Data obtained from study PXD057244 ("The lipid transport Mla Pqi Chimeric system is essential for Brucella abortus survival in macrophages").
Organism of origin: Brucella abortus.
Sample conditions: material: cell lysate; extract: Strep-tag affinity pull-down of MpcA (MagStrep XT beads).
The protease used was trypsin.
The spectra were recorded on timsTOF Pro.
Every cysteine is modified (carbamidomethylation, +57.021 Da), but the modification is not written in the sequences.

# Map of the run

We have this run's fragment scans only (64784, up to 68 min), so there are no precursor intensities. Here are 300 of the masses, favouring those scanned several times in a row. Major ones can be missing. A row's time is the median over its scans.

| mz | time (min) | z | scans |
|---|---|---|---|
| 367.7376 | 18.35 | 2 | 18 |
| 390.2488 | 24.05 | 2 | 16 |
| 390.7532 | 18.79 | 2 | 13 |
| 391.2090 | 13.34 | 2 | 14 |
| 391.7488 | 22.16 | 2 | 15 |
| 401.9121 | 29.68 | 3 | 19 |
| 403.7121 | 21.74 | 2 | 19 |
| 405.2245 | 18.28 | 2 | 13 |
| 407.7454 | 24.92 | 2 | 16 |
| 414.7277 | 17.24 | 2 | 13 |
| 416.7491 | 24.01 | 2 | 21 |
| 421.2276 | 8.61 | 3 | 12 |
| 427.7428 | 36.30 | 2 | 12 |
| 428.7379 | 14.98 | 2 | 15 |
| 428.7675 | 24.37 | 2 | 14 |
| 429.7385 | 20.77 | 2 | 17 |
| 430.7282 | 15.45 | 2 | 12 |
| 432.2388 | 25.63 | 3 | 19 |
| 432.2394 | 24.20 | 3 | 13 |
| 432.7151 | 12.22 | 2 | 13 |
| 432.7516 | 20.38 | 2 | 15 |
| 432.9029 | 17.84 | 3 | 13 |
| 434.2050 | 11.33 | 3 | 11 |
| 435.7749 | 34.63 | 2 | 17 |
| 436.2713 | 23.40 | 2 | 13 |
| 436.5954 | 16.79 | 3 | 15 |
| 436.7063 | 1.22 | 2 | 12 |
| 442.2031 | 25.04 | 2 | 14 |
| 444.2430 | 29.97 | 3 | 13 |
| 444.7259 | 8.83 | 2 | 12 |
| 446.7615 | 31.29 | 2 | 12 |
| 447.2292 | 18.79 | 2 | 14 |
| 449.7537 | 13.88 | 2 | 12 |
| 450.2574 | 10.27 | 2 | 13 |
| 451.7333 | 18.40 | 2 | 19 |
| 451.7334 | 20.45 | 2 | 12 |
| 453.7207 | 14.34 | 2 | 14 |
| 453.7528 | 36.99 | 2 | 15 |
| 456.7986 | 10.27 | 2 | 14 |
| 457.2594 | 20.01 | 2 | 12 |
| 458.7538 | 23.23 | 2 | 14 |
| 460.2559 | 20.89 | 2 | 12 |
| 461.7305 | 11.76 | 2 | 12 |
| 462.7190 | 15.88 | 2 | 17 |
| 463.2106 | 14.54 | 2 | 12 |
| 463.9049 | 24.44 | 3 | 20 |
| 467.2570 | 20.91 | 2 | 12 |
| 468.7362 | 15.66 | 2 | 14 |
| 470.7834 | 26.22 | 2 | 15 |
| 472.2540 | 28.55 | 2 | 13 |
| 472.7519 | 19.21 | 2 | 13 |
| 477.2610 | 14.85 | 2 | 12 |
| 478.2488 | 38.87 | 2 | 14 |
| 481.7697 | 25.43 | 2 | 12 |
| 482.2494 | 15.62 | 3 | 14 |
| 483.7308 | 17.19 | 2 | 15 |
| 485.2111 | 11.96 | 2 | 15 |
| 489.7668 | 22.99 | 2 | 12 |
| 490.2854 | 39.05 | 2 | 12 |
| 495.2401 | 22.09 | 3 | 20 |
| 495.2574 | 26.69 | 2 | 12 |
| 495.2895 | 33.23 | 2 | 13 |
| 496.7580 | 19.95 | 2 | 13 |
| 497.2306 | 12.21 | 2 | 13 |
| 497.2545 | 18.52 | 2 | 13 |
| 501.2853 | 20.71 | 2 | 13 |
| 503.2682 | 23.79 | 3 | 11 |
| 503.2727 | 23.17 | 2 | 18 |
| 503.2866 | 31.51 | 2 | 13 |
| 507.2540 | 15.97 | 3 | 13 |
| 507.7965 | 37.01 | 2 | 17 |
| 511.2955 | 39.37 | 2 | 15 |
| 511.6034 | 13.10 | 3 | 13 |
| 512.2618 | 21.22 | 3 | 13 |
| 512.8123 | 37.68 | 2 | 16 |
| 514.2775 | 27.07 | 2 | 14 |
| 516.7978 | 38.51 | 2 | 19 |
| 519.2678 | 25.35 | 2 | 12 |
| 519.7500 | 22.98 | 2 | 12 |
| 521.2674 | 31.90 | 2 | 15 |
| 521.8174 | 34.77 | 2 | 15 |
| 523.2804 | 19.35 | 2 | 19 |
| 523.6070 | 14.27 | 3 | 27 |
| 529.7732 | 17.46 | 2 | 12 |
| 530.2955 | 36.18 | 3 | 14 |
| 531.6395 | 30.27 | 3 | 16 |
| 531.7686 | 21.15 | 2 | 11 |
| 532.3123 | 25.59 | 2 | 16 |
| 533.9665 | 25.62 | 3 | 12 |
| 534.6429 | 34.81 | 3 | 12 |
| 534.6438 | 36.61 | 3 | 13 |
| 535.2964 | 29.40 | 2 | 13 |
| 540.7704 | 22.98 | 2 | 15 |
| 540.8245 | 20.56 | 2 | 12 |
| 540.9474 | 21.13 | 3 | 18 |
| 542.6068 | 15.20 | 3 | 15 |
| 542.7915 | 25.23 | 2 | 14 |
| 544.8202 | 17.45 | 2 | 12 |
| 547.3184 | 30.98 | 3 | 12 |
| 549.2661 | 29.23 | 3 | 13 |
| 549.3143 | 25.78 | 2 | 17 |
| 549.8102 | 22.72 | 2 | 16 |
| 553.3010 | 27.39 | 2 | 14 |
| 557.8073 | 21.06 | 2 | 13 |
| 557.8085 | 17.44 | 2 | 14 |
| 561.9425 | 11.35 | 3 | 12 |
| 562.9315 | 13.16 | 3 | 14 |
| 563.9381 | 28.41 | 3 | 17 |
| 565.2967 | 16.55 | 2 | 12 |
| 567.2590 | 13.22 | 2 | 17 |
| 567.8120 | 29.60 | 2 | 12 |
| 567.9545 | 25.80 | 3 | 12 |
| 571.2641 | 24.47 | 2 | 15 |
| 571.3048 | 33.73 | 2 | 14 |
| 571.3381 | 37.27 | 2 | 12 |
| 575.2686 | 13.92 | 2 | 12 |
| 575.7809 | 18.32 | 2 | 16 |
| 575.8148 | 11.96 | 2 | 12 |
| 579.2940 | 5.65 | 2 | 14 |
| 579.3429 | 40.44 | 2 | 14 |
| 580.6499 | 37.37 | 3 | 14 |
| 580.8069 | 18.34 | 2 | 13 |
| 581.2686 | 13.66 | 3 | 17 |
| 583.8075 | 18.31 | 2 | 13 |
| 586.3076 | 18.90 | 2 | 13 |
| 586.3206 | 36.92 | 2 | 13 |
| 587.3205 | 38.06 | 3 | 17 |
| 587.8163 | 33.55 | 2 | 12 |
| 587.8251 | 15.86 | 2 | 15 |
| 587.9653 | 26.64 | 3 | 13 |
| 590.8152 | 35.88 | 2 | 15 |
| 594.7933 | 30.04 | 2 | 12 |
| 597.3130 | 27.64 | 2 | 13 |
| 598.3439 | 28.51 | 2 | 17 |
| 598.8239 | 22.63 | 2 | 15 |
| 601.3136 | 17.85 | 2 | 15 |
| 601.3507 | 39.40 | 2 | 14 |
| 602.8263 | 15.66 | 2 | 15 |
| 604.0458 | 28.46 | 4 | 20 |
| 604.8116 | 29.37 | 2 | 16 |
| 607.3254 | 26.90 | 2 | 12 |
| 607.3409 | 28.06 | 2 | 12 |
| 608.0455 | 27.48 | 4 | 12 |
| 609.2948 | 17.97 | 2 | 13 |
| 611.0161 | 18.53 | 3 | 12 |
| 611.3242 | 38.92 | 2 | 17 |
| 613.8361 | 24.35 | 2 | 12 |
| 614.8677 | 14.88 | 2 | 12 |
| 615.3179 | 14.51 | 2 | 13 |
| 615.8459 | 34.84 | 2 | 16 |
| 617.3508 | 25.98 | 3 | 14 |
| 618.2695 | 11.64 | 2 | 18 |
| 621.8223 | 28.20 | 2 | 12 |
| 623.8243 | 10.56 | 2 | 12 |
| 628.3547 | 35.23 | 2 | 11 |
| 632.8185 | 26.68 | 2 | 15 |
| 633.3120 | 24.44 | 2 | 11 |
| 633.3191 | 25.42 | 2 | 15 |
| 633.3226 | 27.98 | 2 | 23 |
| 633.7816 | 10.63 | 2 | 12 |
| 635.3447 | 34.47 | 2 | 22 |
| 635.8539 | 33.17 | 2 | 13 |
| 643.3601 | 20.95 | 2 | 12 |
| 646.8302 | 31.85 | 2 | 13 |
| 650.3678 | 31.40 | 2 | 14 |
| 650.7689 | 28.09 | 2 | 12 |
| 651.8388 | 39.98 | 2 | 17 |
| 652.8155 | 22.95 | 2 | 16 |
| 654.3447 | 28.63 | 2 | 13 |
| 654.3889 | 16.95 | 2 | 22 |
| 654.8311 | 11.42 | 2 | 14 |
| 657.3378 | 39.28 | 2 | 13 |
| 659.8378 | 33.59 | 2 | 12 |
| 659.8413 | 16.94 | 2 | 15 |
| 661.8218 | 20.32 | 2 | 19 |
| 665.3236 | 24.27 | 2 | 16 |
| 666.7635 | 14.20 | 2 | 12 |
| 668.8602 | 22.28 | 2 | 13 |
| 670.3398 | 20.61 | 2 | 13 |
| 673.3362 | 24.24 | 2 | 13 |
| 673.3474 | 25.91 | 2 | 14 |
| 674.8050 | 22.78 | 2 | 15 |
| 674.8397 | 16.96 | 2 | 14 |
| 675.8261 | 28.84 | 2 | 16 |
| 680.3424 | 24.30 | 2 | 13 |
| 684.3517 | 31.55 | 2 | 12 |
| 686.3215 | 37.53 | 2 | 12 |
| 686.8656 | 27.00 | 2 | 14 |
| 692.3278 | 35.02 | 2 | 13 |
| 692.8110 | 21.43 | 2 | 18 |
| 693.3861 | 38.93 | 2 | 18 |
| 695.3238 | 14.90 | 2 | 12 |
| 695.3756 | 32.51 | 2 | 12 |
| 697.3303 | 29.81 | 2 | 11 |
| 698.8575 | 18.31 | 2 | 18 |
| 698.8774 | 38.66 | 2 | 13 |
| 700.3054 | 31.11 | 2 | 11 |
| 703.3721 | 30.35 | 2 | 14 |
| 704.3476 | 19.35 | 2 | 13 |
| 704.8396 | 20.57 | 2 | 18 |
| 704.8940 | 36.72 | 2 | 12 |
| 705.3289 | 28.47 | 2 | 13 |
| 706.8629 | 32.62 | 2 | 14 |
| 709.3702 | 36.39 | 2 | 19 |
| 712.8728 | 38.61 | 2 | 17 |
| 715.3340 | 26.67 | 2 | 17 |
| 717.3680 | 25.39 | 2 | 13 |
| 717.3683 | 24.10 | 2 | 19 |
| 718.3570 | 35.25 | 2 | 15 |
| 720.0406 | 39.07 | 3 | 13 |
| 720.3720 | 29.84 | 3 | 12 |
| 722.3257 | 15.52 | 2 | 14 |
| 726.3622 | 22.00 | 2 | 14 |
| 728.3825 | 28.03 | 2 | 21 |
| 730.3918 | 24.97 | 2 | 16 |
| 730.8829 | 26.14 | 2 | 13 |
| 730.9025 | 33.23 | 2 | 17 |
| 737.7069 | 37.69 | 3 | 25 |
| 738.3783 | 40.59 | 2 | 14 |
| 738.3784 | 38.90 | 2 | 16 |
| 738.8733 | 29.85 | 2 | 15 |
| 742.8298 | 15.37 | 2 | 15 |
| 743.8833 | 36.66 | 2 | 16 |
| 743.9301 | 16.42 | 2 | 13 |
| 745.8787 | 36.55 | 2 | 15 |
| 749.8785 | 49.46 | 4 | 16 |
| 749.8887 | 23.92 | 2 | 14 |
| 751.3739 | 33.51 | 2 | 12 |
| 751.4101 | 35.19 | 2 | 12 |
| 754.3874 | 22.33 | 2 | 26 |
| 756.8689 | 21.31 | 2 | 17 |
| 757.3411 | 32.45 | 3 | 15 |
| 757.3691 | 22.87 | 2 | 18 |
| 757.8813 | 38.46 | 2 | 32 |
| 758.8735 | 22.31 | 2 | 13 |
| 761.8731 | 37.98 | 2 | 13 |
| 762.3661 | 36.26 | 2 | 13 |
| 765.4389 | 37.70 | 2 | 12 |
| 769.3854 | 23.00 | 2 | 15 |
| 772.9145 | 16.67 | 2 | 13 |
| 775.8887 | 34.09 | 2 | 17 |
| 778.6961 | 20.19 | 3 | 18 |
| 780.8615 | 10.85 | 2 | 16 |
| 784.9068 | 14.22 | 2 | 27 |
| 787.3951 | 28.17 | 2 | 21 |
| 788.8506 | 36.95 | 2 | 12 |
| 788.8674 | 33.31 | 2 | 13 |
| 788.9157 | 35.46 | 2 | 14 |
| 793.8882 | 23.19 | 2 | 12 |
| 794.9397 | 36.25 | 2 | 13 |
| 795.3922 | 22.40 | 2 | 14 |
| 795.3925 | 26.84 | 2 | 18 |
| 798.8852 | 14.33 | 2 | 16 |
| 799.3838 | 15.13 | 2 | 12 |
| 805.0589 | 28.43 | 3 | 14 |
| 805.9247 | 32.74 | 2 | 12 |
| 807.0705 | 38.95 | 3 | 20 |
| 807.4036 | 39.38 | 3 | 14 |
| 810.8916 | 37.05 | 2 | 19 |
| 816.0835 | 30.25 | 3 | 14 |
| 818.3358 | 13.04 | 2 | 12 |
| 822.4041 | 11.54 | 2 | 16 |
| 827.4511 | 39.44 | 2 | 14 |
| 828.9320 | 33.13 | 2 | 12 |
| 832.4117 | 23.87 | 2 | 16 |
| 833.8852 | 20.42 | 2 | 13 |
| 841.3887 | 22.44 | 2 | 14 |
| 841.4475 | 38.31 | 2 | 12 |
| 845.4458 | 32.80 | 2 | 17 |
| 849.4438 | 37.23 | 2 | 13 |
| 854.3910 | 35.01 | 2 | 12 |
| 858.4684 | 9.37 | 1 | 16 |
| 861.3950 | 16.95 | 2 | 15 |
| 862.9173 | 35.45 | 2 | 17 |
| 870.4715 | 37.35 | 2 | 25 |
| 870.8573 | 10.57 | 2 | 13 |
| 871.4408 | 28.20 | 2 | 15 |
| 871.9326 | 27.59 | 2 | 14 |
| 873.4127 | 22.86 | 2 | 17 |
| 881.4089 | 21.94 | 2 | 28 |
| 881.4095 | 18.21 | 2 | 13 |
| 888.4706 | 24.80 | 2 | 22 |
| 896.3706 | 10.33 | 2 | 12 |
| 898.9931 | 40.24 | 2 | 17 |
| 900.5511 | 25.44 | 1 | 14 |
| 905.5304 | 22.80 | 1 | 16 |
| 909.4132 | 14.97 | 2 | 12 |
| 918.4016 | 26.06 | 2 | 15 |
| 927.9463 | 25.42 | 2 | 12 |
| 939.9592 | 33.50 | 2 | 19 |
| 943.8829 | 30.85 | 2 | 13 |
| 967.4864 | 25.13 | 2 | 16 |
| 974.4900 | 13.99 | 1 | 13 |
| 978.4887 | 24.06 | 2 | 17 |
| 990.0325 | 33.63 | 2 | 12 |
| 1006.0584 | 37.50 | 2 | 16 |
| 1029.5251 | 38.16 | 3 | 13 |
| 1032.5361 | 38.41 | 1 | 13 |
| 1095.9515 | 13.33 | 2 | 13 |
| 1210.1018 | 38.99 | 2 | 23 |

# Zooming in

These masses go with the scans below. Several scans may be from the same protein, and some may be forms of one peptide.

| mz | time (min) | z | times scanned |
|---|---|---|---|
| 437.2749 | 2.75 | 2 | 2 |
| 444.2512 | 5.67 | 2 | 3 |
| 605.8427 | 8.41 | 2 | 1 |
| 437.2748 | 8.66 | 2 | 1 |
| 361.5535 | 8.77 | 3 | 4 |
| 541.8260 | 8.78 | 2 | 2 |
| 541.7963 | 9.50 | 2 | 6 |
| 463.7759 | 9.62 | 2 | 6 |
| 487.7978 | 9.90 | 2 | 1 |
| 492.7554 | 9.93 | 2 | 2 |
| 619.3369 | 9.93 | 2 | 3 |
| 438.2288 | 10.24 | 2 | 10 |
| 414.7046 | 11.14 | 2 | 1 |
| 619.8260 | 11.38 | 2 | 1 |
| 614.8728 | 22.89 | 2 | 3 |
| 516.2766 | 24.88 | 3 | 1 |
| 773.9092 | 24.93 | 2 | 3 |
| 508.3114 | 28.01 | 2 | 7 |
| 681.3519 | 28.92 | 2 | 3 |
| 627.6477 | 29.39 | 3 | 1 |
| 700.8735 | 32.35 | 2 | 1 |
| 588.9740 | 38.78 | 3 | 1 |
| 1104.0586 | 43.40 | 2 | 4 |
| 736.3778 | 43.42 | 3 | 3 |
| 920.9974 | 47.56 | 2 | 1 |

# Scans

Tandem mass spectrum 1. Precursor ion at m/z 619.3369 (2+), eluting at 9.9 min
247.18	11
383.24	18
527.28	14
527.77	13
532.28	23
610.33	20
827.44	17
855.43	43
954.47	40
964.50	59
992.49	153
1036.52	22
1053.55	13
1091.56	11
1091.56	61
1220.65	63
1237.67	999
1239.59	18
Putative IDs: {"ALVNDRGEHVK": "secure, 99%"}
Assigned peaks:
y3 383.24
y8 954.47
y9 1053.55
y9++ 527.28
b8 855.43
b9 992.49
b10 1091.56
y9-NH3 1036.52
a8 827.44
a9 964.50
precursor-H2O++ 610.33
precursor 1237.67

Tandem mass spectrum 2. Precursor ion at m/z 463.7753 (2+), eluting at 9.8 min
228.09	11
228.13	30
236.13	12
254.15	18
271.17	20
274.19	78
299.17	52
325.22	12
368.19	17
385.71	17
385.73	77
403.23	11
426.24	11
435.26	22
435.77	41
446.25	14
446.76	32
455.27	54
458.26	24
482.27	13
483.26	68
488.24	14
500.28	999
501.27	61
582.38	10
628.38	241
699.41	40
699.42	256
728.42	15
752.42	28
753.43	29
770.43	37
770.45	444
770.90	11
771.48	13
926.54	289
Putative IDs: {"GVAAKPEVR": "secure, 99%"}
Assigned peaks:
y2 274.19
y3 403.23
y4 500.28
y5 628.38
y6 699.42
y7 770.45
y7++ 385.73
y8++ 435.26
b3 228.13
b4 299.17
b8 752.42
y4-H2O 482.27
y4-NH3 483.26
y7-NH3 753.43
b6-NH3++ 254.15
a4 271.17
precursor-NH3++ 455.27
precursor 926.54
int AKPE 426.24

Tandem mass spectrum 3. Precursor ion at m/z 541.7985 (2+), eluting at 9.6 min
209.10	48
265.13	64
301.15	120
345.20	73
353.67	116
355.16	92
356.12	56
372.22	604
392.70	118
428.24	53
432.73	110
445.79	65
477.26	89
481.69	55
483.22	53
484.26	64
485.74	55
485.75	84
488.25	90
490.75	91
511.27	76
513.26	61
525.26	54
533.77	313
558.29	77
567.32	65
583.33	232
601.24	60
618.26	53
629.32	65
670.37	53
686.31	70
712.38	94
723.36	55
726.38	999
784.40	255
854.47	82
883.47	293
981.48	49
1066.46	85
Putative IDs: {"IDKPAADPQK": "secure, 99%"}
Assigned peaks:
y3 372.22
y5 558.29
y6 629.32
y7 726.38
y8 854.47

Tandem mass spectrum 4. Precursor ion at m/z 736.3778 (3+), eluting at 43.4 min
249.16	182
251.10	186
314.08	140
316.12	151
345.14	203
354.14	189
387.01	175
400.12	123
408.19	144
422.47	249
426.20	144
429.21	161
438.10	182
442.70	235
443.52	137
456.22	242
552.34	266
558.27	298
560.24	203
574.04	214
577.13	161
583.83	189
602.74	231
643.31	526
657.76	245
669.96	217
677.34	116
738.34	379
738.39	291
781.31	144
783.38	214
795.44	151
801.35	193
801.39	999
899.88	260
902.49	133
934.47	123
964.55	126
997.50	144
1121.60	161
Putative IDs: {"EAGPAMPVEILGLQGTPQAGDR": "uncertain, 60%", "other": "uncertain, 40%"}
Assigned peaks:
y6 643.31
y8 801.39
b5 426.20
y8-H2O 783.38
y9-H2O++ 456.22
b5-H2O 408.19
int PVEIL 552.34

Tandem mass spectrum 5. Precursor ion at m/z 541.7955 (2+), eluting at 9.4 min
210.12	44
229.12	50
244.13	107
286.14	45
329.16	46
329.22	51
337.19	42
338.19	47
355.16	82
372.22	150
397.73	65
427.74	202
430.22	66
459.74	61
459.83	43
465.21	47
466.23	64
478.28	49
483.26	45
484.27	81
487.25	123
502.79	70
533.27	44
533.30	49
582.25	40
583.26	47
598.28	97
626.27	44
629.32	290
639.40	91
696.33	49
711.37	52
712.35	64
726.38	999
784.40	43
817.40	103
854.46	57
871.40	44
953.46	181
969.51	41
Same precursor as scan 3 and at about the same time. Shared peaks include that scan's y3, y6, y7 and y8.
Putative IDs: {"IDKPAADPQK": "secure, 99%"}
Assigned peaks:
y3 372.22
y4 487.25
y6 629.32
y7 726.38
y8 854.46
y8++ 427.74
y9 969.51
b2 229.12
b7 711.37
b9-H2O++ 459.74
a3 329.22
int DK 244.13

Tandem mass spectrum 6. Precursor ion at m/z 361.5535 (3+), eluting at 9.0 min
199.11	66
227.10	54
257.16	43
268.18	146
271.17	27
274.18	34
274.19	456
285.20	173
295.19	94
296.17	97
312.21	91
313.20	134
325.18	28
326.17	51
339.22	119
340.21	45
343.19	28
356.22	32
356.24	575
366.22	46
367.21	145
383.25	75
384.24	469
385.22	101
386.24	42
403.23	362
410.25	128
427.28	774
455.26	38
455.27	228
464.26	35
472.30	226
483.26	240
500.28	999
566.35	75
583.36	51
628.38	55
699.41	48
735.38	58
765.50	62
Relative to scan 2, this peptide measures about 156.10 Da heavier. Shared peaks include that scan's y2, y3, y4, y5 and y6. Moved by the same mass: that scan's b3 to 384.24 (b4 here), b4 to 455.27 (b5 here).
Putative IDs: {"RGVAAKPEVR": "secure, 99%"}
Assigned peaks:
y2 274.19
y3 403.23
y4 500.28
y5 628.38
y6 699.41
b3 313.20
b4 384.24
b5 455.27
b6 583.36
y2-NH3 257.16
y3-H2O 385.22
y4-NH3 483.26
y9-NH3++ 455.26
b3-H2O 295.19
b3-NH3 296.17
b4-H2O 366.22
b4-NH3 367.21
b6-NH3 566.35
a3 285.20
a4 356.24
a5 427.28
int PE-CO 199.11
int PE 227.10
int PEV 326.17

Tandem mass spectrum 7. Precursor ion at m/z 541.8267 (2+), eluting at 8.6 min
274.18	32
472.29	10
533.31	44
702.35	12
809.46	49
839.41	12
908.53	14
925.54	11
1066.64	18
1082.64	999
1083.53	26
Putative IDs: {"RGVAAKPEVR": "uncertain, 60%", "other": "uncertain, 40%"}
Assigned peaks:
y2 274.18
b8 809.46
b9 908.53
precursor-NH3++ 533.31
precursor 1082.64

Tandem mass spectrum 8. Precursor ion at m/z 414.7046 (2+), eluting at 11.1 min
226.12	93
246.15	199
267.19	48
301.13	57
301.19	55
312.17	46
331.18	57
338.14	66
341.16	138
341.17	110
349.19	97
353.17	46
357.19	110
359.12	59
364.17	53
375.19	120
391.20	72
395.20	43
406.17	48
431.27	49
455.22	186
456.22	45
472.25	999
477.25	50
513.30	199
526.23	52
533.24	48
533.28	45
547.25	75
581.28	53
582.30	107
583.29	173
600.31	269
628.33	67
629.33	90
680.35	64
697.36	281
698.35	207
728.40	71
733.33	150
Putative IDs: {"MPQPEAR": "secure, 99%"}
Assigned peaks:
y2 246.15
y3 375.19
y4 472.25
y5 600.31
y6 697.36
y6++ 349.19
y3-H2O 357.19
y4-NH3 455.22
y5-H2O 582.30
y5-NH3 583.29
y6-NH3 680.35
int PQ 226.12

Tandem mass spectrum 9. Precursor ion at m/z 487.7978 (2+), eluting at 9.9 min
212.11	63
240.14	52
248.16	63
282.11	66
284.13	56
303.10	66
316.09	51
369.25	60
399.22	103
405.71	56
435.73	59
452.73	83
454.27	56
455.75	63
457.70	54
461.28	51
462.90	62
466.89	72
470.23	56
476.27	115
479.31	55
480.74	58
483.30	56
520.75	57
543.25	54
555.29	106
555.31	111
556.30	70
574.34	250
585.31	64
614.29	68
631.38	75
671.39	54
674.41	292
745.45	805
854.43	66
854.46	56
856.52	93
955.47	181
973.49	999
Putative IDs: {"TKAVVVETK": "secure, 99%"}
Assigned peaks:
y2 248.16
y4 476.27
y6 674.41
y7 745.45
y8-NH3 856.52
int AVVV 369.25

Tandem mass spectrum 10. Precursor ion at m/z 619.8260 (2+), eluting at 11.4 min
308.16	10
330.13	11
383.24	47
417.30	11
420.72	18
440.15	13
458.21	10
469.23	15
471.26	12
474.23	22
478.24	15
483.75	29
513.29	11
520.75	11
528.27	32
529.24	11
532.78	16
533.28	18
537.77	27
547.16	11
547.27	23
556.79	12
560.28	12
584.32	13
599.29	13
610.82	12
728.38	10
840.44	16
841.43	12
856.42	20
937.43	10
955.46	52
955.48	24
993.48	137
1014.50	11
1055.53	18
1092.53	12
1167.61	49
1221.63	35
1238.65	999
Against scan 1, the neutral mass is about 0.98 Da heavier. Recurring here: scan 1's y3. Moved by the same mass: scan 1's b8 to 856.42, b9 to 993.48, b10 to 1092.53, y8 to 955.46.
Putative IDs: {"ALVN[Deamidated]DRGEHVK": "secure, 98%"}
Assigned peaks:
y3 383.24
y7 840.44
y7++ 420.72
y8 955.46
y8++ 478.24
y10 1167.61
y10++ 584.32
b8 856.42
b9 993.48
b10 1092.53
y8-H2O 937.43
y8-H2O++ 469.23
b10-H2O++ 537.77
precursor-H2O++ 610.82
precursor 1238.65
int VN[Deamidated]D 330.13

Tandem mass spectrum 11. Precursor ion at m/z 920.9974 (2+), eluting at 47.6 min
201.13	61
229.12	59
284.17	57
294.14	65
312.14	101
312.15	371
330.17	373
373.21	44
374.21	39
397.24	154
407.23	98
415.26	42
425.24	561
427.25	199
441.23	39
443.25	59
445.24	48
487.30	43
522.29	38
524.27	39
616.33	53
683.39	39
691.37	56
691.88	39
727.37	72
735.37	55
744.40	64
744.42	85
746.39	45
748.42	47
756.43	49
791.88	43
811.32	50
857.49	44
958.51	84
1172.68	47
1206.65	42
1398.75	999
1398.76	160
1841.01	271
Putative IDs: {"EVTIPETITLQELAQR": "probable, 90%"}
Assigned peaks:
y4 487.30
y5 616.33
y6 744.40
y7 857.49
y10 1172.68
y12 1398.76
y13++ 756.43
b2 229.12
b3 330.17
b4 443.25
y6-NH3 727.37
y12-NH3++ 691.37
b3-H2O 312.15
b4-H2O 425.24
b5-H2O 522.29
a2 201.13
a4 415.26
precursor 1841.01
int TIPE 441.23

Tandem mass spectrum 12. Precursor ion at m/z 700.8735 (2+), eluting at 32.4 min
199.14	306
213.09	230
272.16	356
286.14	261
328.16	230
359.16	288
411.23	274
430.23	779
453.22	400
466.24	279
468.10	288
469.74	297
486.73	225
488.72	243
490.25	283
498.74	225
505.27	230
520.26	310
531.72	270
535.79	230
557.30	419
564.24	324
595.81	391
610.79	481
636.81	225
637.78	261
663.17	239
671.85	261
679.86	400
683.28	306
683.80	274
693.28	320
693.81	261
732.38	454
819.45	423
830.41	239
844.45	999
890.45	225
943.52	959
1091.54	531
Putative IDs: {"TAEGVVIEAQLDR": "probable, 90%"}
Assigned peaks:
y7 844.45
y8 943.52
b4 359.16
b6 557.30

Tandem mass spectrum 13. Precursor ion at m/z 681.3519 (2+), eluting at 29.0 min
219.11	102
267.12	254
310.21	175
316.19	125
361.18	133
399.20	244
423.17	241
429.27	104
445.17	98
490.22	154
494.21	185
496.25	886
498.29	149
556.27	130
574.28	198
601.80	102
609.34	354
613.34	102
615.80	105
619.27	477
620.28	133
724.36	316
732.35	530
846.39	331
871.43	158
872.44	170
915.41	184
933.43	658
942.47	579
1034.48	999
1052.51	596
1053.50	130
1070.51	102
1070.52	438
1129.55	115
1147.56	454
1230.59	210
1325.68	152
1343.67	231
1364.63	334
Putative IDs: {"LTLTSNLEEEGR": "secure, 99%"}
Assigned peaks:
y3 361.18
y4 490.22
y5 619.27
y6 732.35
y7 846.39
y8 933.43
y9 1034.48
y10 1147.56
y10++ 574.28
b4 429.27
y8-H2O 915.41
y10-H2O 1129.55
y11-H2O 1230.59
y11-H2O++ 615.80
b3-H2O 310.21
b5-H2O 498.29
int TLT 316.19

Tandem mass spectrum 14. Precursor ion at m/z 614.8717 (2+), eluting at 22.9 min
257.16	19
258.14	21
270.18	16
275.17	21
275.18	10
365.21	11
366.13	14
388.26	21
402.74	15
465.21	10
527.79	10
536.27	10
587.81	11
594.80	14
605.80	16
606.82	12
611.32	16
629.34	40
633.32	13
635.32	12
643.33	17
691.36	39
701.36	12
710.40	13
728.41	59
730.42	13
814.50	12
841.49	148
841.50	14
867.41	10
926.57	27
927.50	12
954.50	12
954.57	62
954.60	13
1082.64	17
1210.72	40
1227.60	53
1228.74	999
Putative IDs: {"GRGSVATVLIQK": "probable, 90%"}
Assigned peaks:
y2 275.17
y3 388.26
b7 629.34
b8 728.41
b9 841.49
b10 954.57
b11 1082.64
y2-H2O 257.16
b7-H2O 611.32
b8-H2O 710.40
a10 926.57
precursor 1228.74

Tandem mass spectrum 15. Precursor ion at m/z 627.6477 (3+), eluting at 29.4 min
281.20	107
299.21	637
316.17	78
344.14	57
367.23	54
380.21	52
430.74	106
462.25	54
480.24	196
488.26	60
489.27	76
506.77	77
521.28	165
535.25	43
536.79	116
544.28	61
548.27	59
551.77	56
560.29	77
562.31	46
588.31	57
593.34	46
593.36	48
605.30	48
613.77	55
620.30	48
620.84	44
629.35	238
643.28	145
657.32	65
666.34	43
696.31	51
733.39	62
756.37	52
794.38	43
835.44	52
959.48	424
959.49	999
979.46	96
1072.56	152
Putative IDs: {"HANVVSGEAGGITQHIGAY": "uncertain, 40%", "other": "uncertain, 60%"}
Assigned peaks:
y5 560.29
y9 959.49
y9++ 480.24
y11++ 544.28
b5 521.28
b8 794.38
b11 979.46

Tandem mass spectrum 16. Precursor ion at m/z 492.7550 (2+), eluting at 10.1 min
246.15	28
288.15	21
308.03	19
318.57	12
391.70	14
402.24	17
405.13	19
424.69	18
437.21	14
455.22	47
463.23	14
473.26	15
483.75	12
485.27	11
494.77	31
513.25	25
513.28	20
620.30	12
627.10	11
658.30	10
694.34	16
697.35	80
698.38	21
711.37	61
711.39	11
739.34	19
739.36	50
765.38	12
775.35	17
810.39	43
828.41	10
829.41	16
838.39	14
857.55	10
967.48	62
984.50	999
Putative IDs: {"RMPQPEAR": "secure, 98%"}
Assigned peaks:
y2 246.15
y6 697.35
y7 828.41
b2 288.15
b6 739.36
b7 810.39
y4-NH3 455.22
a6 711.37
precursor-H2O++ 483.75
precursor 984.50

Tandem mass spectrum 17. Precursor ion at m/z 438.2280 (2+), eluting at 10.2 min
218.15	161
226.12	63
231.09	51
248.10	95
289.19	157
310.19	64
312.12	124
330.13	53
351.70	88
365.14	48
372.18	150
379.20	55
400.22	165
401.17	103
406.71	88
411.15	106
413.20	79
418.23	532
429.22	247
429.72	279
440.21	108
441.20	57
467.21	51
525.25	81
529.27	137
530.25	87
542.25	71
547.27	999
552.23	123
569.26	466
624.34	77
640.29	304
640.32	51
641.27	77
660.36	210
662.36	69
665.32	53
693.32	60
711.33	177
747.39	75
Putative IDs: {"KAEEEAAK": "probable, 90%"}
Assigned peaks:
y2 218.15
y3 289.19
y4 418.23
y5 547.27
y4-H2O 400.22
y5-H2O 529.27
y5-NH3 530.25
b4-H2O 440.21
b4-NH3 441.20
b5-H2O 569.26
b6-H2O 640.29
b6-NH3 641.27
b7-H2O 711.33
precursor-H2O++ 429.22
int AEE-H2O 312.12
int AEE 330.13
int EEAA 401.17

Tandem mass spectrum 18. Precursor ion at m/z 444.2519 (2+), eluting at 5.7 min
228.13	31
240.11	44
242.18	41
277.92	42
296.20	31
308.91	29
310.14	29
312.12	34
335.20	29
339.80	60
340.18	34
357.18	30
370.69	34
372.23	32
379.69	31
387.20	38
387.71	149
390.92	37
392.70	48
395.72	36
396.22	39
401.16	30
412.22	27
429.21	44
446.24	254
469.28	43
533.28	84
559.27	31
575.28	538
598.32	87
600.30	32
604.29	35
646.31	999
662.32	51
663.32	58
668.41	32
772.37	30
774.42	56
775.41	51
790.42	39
Putative IDs: {"LKAEAEAR": "secure, 99%"}
Assigned peaks:
y4 446.24
y5 575.28
y6 646.31
y7++ 387.71
b2 242.18
y4-NH3 429.21
b3-NH3 296.20

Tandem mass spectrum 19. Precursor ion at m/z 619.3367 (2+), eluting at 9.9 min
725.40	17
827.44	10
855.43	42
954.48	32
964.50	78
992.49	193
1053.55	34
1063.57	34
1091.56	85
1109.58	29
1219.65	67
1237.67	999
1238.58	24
Same precursor as scan 1 and at about the same time. Recurring here: scan 1's b8, b9, b10, y8 and y9.
Putative IDs: {"ALVNDRGEHVK": "secure, 99%"}
Assigned peaks:
y6 725.40
y8 954.48
y9 1053.55
b8 855.43
b9 992.49
b10 1091.56
a8 827.44
a9 964.50
a10 1063.57
precursor 1237.67

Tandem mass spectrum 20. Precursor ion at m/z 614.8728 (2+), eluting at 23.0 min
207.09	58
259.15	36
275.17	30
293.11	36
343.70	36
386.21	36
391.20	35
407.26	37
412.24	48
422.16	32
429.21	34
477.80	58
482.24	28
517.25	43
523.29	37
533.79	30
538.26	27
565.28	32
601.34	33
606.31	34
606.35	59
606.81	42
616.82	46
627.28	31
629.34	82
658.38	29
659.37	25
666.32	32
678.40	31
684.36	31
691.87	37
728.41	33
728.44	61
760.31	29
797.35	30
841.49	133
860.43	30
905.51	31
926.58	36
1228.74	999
Same precursor as scan 14 and at about the same time. The peaks in common include scan 14's b7, b8, b9 and y2.
Putative IDs: {"GRGSVATVLIQK": "probable, 90%"}
Assigned peaks:
y2 275.17
b7 629.34
b8 728.41
b9 841.49
b9-H2O++ 412.24
a7 601.34
precursor-NH3++ 606.35
precursor 1228.74

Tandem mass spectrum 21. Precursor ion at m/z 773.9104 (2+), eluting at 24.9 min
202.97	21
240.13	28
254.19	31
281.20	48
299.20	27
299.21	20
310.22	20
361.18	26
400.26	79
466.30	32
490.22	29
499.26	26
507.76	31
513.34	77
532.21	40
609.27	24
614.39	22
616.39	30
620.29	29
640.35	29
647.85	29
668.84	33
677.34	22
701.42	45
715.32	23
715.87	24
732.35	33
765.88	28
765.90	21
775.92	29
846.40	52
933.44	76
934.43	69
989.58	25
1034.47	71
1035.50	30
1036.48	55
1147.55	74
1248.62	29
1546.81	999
Relative to scan 13, the neutral mass is about 185.12 Da heavier. Shared peaks include that scan's y3, y4, y6, y7, y8, y9 and y10. Shifted by that mass: that scan's b4 to 614.39 (b6 here).
Putative IDs: {"GKLTLTSNLEEEGR": "secure, 99%"}
Assigned peaks:
y3 361.18
y4 490.22
y6 732.35
y7 846.40
y8 933.44
y9 1034.47
y10 1147.55
y11 1248.62
b3 299.21
b4 400.26
b5 513.34
b6 614.39
b7 701.42
y6-NH3 715.32
b3-H2O 281.20
precursor 1546.81

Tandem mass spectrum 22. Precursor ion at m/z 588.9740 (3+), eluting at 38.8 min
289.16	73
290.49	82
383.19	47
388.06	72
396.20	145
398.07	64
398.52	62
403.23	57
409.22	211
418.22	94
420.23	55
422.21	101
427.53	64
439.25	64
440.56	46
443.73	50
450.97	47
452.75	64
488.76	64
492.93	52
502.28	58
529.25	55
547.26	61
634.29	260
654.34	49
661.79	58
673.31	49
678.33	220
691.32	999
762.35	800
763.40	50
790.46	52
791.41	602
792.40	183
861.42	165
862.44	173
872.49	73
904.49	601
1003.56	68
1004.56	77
Putative IDs: {"GTLHPGDILVAGSEWGR": "secure, 99%"}
Assigned peaks:
y3 418.22
y4 547.26
y5 634.29
y6 691.32
y7 762.35
y8 861.42
b4 409.22
b7 678.33
b8 791.41
b8++ 396.20
b9 904.49
b9++ 452.75
b10 1003.56
b10++ 502.28
y4-H2O 529.25
y6-H2O 673.31
y8-H2O++ 422.21
int PGDI 383.19
b10 isotope 1004.56

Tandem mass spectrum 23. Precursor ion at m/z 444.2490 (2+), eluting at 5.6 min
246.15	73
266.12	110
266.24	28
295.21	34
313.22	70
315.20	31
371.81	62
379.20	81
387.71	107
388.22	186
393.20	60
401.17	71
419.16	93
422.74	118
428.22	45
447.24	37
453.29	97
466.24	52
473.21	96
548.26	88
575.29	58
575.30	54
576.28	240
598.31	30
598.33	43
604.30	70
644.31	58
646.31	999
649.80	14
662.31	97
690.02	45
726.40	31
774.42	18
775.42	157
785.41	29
Same precursor as scan 18 and at about the same time. Recurring here: scan 18's y5, y6 and y7++.
Putative IDs: {"LKAEAEAR": "probable, 95%"}
Assigned peaks:
y2 246.15
y5 575.29
y6 646.31
y7 774.42
y7++ 387.71
b3 313.22
y4-H2O 428.22
y7-NH3++ 379.20
b3-H2O 295.21
int AEAE 401.17

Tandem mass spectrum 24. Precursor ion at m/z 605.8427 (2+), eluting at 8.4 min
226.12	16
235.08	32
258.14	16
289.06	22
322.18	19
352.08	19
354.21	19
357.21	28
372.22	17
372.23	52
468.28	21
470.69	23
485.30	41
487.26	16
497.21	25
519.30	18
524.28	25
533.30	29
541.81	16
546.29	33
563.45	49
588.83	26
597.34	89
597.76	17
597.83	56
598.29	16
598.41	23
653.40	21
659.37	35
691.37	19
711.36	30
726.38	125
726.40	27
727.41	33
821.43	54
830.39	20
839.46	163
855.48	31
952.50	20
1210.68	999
Relative to scan 5, the neutral mass is about 128.09 Da heavier. The peaks in common include scan 5's y3, y4 and y7. Shifted by that mass: scan 5's b2 to 357.21 (b3 here), b7 to 839.46 (b8 here).
Putative IDs: {"KIDKPAADPQK": "secure, 99%"}
Assigned peaks:
y3 372.23
y4 487.26
y7 726.38
b3 357.21
b4 485.30
b6 653.40
b8 839.46
y2-NH3 258.14
b4-NH3 468.28
b7-NH3++ 354.21
b10-NH3++ 524.28
precursor-NH3++ 597.34
precursor 1210.68

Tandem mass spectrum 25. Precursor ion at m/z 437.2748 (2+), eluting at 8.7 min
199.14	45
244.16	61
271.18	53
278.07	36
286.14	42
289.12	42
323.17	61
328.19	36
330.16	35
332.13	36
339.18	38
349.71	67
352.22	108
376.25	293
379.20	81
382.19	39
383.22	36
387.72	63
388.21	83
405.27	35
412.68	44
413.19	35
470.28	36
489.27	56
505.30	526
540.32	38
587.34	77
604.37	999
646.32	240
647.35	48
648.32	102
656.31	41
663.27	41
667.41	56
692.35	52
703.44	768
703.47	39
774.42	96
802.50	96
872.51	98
Putative IDs: {"AVVVETKK": "secure, 99%"}
Assigned peaks:
y3 376.25
y4 505.30
y5 604.37
y6 703.44
y6++ 352.22
y7 802.50
y5-NH3 587.34
int VVE 328.19

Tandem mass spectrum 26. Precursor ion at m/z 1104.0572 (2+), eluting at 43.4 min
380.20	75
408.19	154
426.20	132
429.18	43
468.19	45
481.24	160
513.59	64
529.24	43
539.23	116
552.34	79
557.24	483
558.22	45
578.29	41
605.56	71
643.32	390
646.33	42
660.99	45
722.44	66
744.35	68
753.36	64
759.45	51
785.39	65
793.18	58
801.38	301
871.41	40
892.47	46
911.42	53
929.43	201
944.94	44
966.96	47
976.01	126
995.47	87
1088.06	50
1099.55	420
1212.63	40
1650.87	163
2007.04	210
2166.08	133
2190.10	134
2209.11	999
Putative IDs: {"EAGPAMPVEILGLQGTPQAGDR": "probable, 90%"}
Assigned peaks:
y6 643.32
y7 744.35
y8 801.38
y9 929.43
y11 1099.55
y12 1212.63
y16 1650.87
y20 2007.04
b5 426.20
b6 557.24
b8 753.36
b10 995.47
y5-NH3 529.24
y9-H2O 911.42
b5-H2O 408.19
b6-H2O 539.23

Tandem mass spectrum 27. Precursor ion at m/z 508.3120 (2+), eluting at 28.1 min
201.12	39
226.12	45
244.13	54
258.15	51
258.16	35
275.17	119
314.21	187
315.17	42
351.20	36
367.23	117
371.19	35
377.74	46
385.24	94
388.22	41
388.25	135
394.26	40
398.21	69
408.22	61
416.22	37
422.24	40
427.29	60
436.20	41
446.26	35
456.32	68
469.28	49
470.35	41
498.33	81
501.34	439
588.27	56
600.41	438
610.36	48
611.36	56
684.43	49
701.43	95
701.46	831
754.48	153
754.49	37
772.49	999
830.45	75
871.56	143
Compared with scan 14, this peptide measures about 213.12 Da lighter. Recurring here: scan 14's y2 and y3. Shifted by that mass: that scan's b7 to 416.22 (b5 here).
Putative IDs: {"GSVATVLIQK": "secure, 99%"}
Assigned peaks:
y2 275.17
y3 388.25
y4 501.34
y5 600.41
y6 701.46
y7 772.49
y8 871.56
b3 244.13
b4 315.17
b5 416.22
y6-NH3 684.43
y7-H2O 754.48
y7-H2O++ 377.74
b3-H2O 226.12
b5-H2O 398.21
b7-H2O 610.36
a5 388.22
int TV 201.12
int TVL 314.21
int ATVL 385.24
int TVLI 427.29

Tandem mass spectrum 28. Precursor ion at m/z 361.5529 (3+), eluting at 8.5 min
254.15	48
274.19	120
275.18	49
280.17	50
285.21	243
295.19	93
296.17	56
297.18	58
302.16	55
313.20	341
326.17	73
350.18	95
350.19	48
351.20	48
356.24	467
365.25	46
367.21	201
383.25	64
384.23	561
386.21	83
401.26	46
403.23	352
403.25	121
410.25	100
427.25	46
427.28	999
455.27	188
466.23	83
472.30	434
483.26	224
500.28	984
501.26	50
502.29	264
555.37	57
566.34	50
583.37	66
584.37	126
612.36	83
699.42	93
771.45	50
The same precursor as scan 6 and at about the same time. The peaks in common include that scan's b3, b4, b5, b6, y2, y3, y4 and y6.
Putative IDs: {"RGVAAKPEVR": "secure, 99%"}
Assigned peaks:
y2 274.19
y3 403.23
y4 500.28
y6 699.42
b3 313.20
b4 384.23
b5 455.27
b6 583.37
y3-NH3 386.21
y4-NH3 483.26
b3-H2O 295.19
b3-NH3 296.17
b4-NH3 367.21
b6-NH3 566.34
a3 285.21
a4 356.24
a5 427.28

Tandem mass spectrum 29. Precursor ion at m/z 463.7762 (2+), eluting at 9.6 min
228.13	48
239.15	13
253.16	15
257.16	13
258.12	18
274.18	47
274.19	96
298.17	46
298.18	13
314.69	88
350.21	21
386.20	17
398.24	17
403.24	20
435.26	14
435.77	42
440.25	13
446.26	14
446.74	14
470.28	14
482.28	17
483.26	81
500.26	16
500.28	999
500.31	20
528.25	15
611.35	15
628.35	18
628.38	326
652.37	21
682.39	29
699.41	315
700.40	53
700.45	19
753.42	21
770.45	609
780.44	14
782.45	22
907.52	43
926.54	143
The same precursor as scan 2 and at about the same time. The peaks in common include that scan's b3, y2, y4, y5, y6, y7 and y8++.
Putative IDs: {"GVAAKPEVR": "secure, 99%"}
Assigned peaks:
y2 274.18
y4 500.28
y5 628.38
y5++ 314.69
y6 699.41
y6++ 350.21
y7 770.45
y8++ 435.26
b3 228.13
y2-NH3 257.16
y3-NH3 386.20
y4-H2O 482.28
y4-NH3 483.26
y5-NH3 611.35
y6-NH3 682.39
y7-NH3 753.42
precursor 926.54

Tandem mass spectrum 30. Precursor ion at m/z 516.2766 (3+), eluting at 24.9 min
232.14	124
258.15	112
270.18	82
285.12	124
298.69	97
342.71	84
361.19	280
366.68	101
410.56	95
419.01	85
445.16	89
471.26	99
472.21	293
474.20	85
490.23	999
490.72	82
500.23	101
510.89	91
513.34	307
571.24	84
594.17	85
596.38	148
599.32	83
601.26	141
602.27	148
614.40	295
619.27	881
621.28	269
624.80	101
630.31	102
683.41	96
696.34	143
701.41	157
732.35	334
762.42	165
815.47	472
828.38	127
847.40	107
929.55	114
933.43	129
The same neutral mass as scan 21, at another charge and at about the same time. Shared peaks include scan 21's b5, b6, b7, y3, y4, y6 and y8.
Putative IDs: {"GKLTLTSNLEEEGR": "secure, 99%"}
Assigned peaks:
y2 232.14
y3 361.19
y4 490.23
y5 619.27
y6 732.35
y6++ 366.68
y8 933.43
y11++ 624.80
b5 513.34
b6 614.40
b7 701.41
b8 815.47
y4-H2O 472.21
y5-H2O 601.26
y7-H2O 828.38
b6-H2O 596.38
b6-H2O++ 298.69
b7-H2O 683.41

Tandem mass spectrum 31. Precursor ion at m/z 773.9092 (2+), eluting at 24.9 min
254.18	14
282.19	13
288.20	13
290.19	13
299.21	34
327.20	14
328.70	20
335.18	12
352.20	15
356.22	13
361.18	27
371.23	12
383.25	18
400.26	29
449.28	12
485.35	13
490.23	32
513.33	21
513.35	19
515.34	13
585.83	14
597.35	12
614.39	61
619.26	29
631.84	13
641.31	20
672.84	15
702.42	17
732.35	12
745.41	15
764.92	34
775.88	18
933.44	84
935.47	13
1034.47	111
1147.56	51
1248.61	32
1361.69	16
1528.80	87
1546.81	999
The same precursor as scan 21 and at about the same time. Shared peaks include scan 21's b6, y3, y4, y6, y8, y9, y10 and y11.
Putative IDs: {"GKLTLTSNLEEEGR": "secure, 99%"}
Assigned peaks:
y3 361.18
y4 490.23
y5 619.26
y6 732.35
y8 933.44
y9 1034.47
y10 1147.56
y11 1248.61
y12 1361.69
b3 299.21
b4 400.26
b5 513.35
b6 614.39
y12-NH3++ 672.84
b3-NH3 282.19
b6-NH3 597.35
a5 485.35
precursor-H2O++ 764.92
precursor 1546.81

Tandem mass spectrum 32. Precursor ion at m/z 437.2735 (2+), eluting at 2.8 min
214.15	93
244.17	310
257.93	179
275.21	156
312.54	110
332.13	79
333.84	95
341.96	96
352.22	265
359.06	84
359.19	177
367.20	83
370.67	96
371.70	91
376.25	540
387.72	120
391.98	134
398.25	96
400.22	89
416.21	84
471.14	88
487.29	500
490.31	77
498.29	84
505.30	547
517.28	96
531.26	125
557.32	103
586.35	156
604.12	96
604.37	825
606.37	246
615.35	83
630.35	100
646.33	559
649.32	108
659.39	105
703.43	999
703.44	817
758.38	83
The same precursor as scan 25, but 6 min earlier. The peaks in common include that scan's y3, y4, y5, y6 and y6++.
Putative IDs: {"AVVVETKK": "secure, 99%"}
Assigned peaks:
y2 275.21
y3 376.25
y4 505.30
y5 604.37
y6 703.44
y6++ 352.22
b5 498.29
y4-H2O 487.29
y5-H2O 586.35
int ETK 359.19

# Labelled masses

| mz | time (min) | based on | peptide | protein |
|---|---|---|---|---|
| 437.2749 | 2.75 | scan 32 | AVVVETKK | infB |
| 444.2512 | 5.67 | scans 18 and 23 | LKAEAEAR | infB |
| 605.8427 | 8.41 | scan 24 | KIDKPAADPQK | infB |
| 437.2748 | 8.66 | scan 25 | AVVVETKK | infB |
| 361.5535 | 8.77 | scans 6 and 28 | RGVAAKPEVR | infB |
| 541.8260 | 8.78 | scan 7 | RGVAAKPEVR (uncertain) | infB, if the peptide is right |
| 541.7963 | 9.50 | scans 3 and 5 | IDKPAADPQK | infB |
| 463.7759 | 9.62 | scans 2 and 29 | GVAAKPEVR | infB |
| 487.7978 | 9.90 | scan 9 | TKAVVVETK | infB |
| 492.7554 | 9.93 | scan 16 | RMPQPEAR | infB |
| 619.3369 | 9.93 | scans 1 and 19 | ALVNDRGEHVK | infB |
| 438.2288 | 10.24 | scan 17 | KAEEEAAK | infB |
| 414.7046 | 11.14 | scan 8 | MPQPEAR | infB |
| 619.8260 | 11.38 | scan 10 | ALVN[Deamidated]DRGEHVK | infB |
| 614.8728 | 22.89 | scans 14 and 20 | GRGSVATVLIQK | infB |
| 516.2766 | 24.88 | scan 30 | GKLTLTSNLEEEGR | infB |
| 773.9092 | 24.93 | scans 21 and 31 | GKLTLTSNLEEEGR | infB |
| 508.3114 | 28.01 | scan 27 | GSVATVLIQK | infB |
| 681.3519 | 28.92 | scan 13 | LTLTSNLEEEGR | infB |
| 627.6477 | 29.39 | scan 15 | HANVVSGEAGGITQHIGAY (only a guess) | infB, if the peptide is right |
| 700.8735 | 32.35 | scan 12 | TAEGVVIEAQLDR | infB |
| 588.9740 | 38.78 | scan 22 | GTLHPGDILVAGSEWGR | infB |
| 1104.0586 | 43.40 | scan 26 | EAGPAMPVEILGLQGTPQAGDR | infB |
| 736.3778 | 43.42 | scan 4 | EAGPAMPVEILGLQGTPQAGDR (uncertain) | infB, if the peptide is right |
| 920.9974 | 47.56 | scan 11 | EVTIPETITLQELAQR | infB |

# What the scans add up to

- Scans 1, 2, 3, 5, 6, 8, 9, 10, 11, 12, 13, 14, 16, 17, 18, 19, 20, 21, 22, 23, 24, 25, 26, 27, 28, 29, 30, 31 and 32: 19 peptides of Translation initiation factor IF-2 (infB, Q57AA0). These scans cover residues 40-49, 209-216, 218-233, 312-321, 335-348, 377-392, 567-577, 632-673 and 676-708 of its 959 residues. Scans 4, 7 and 15 may belong here too.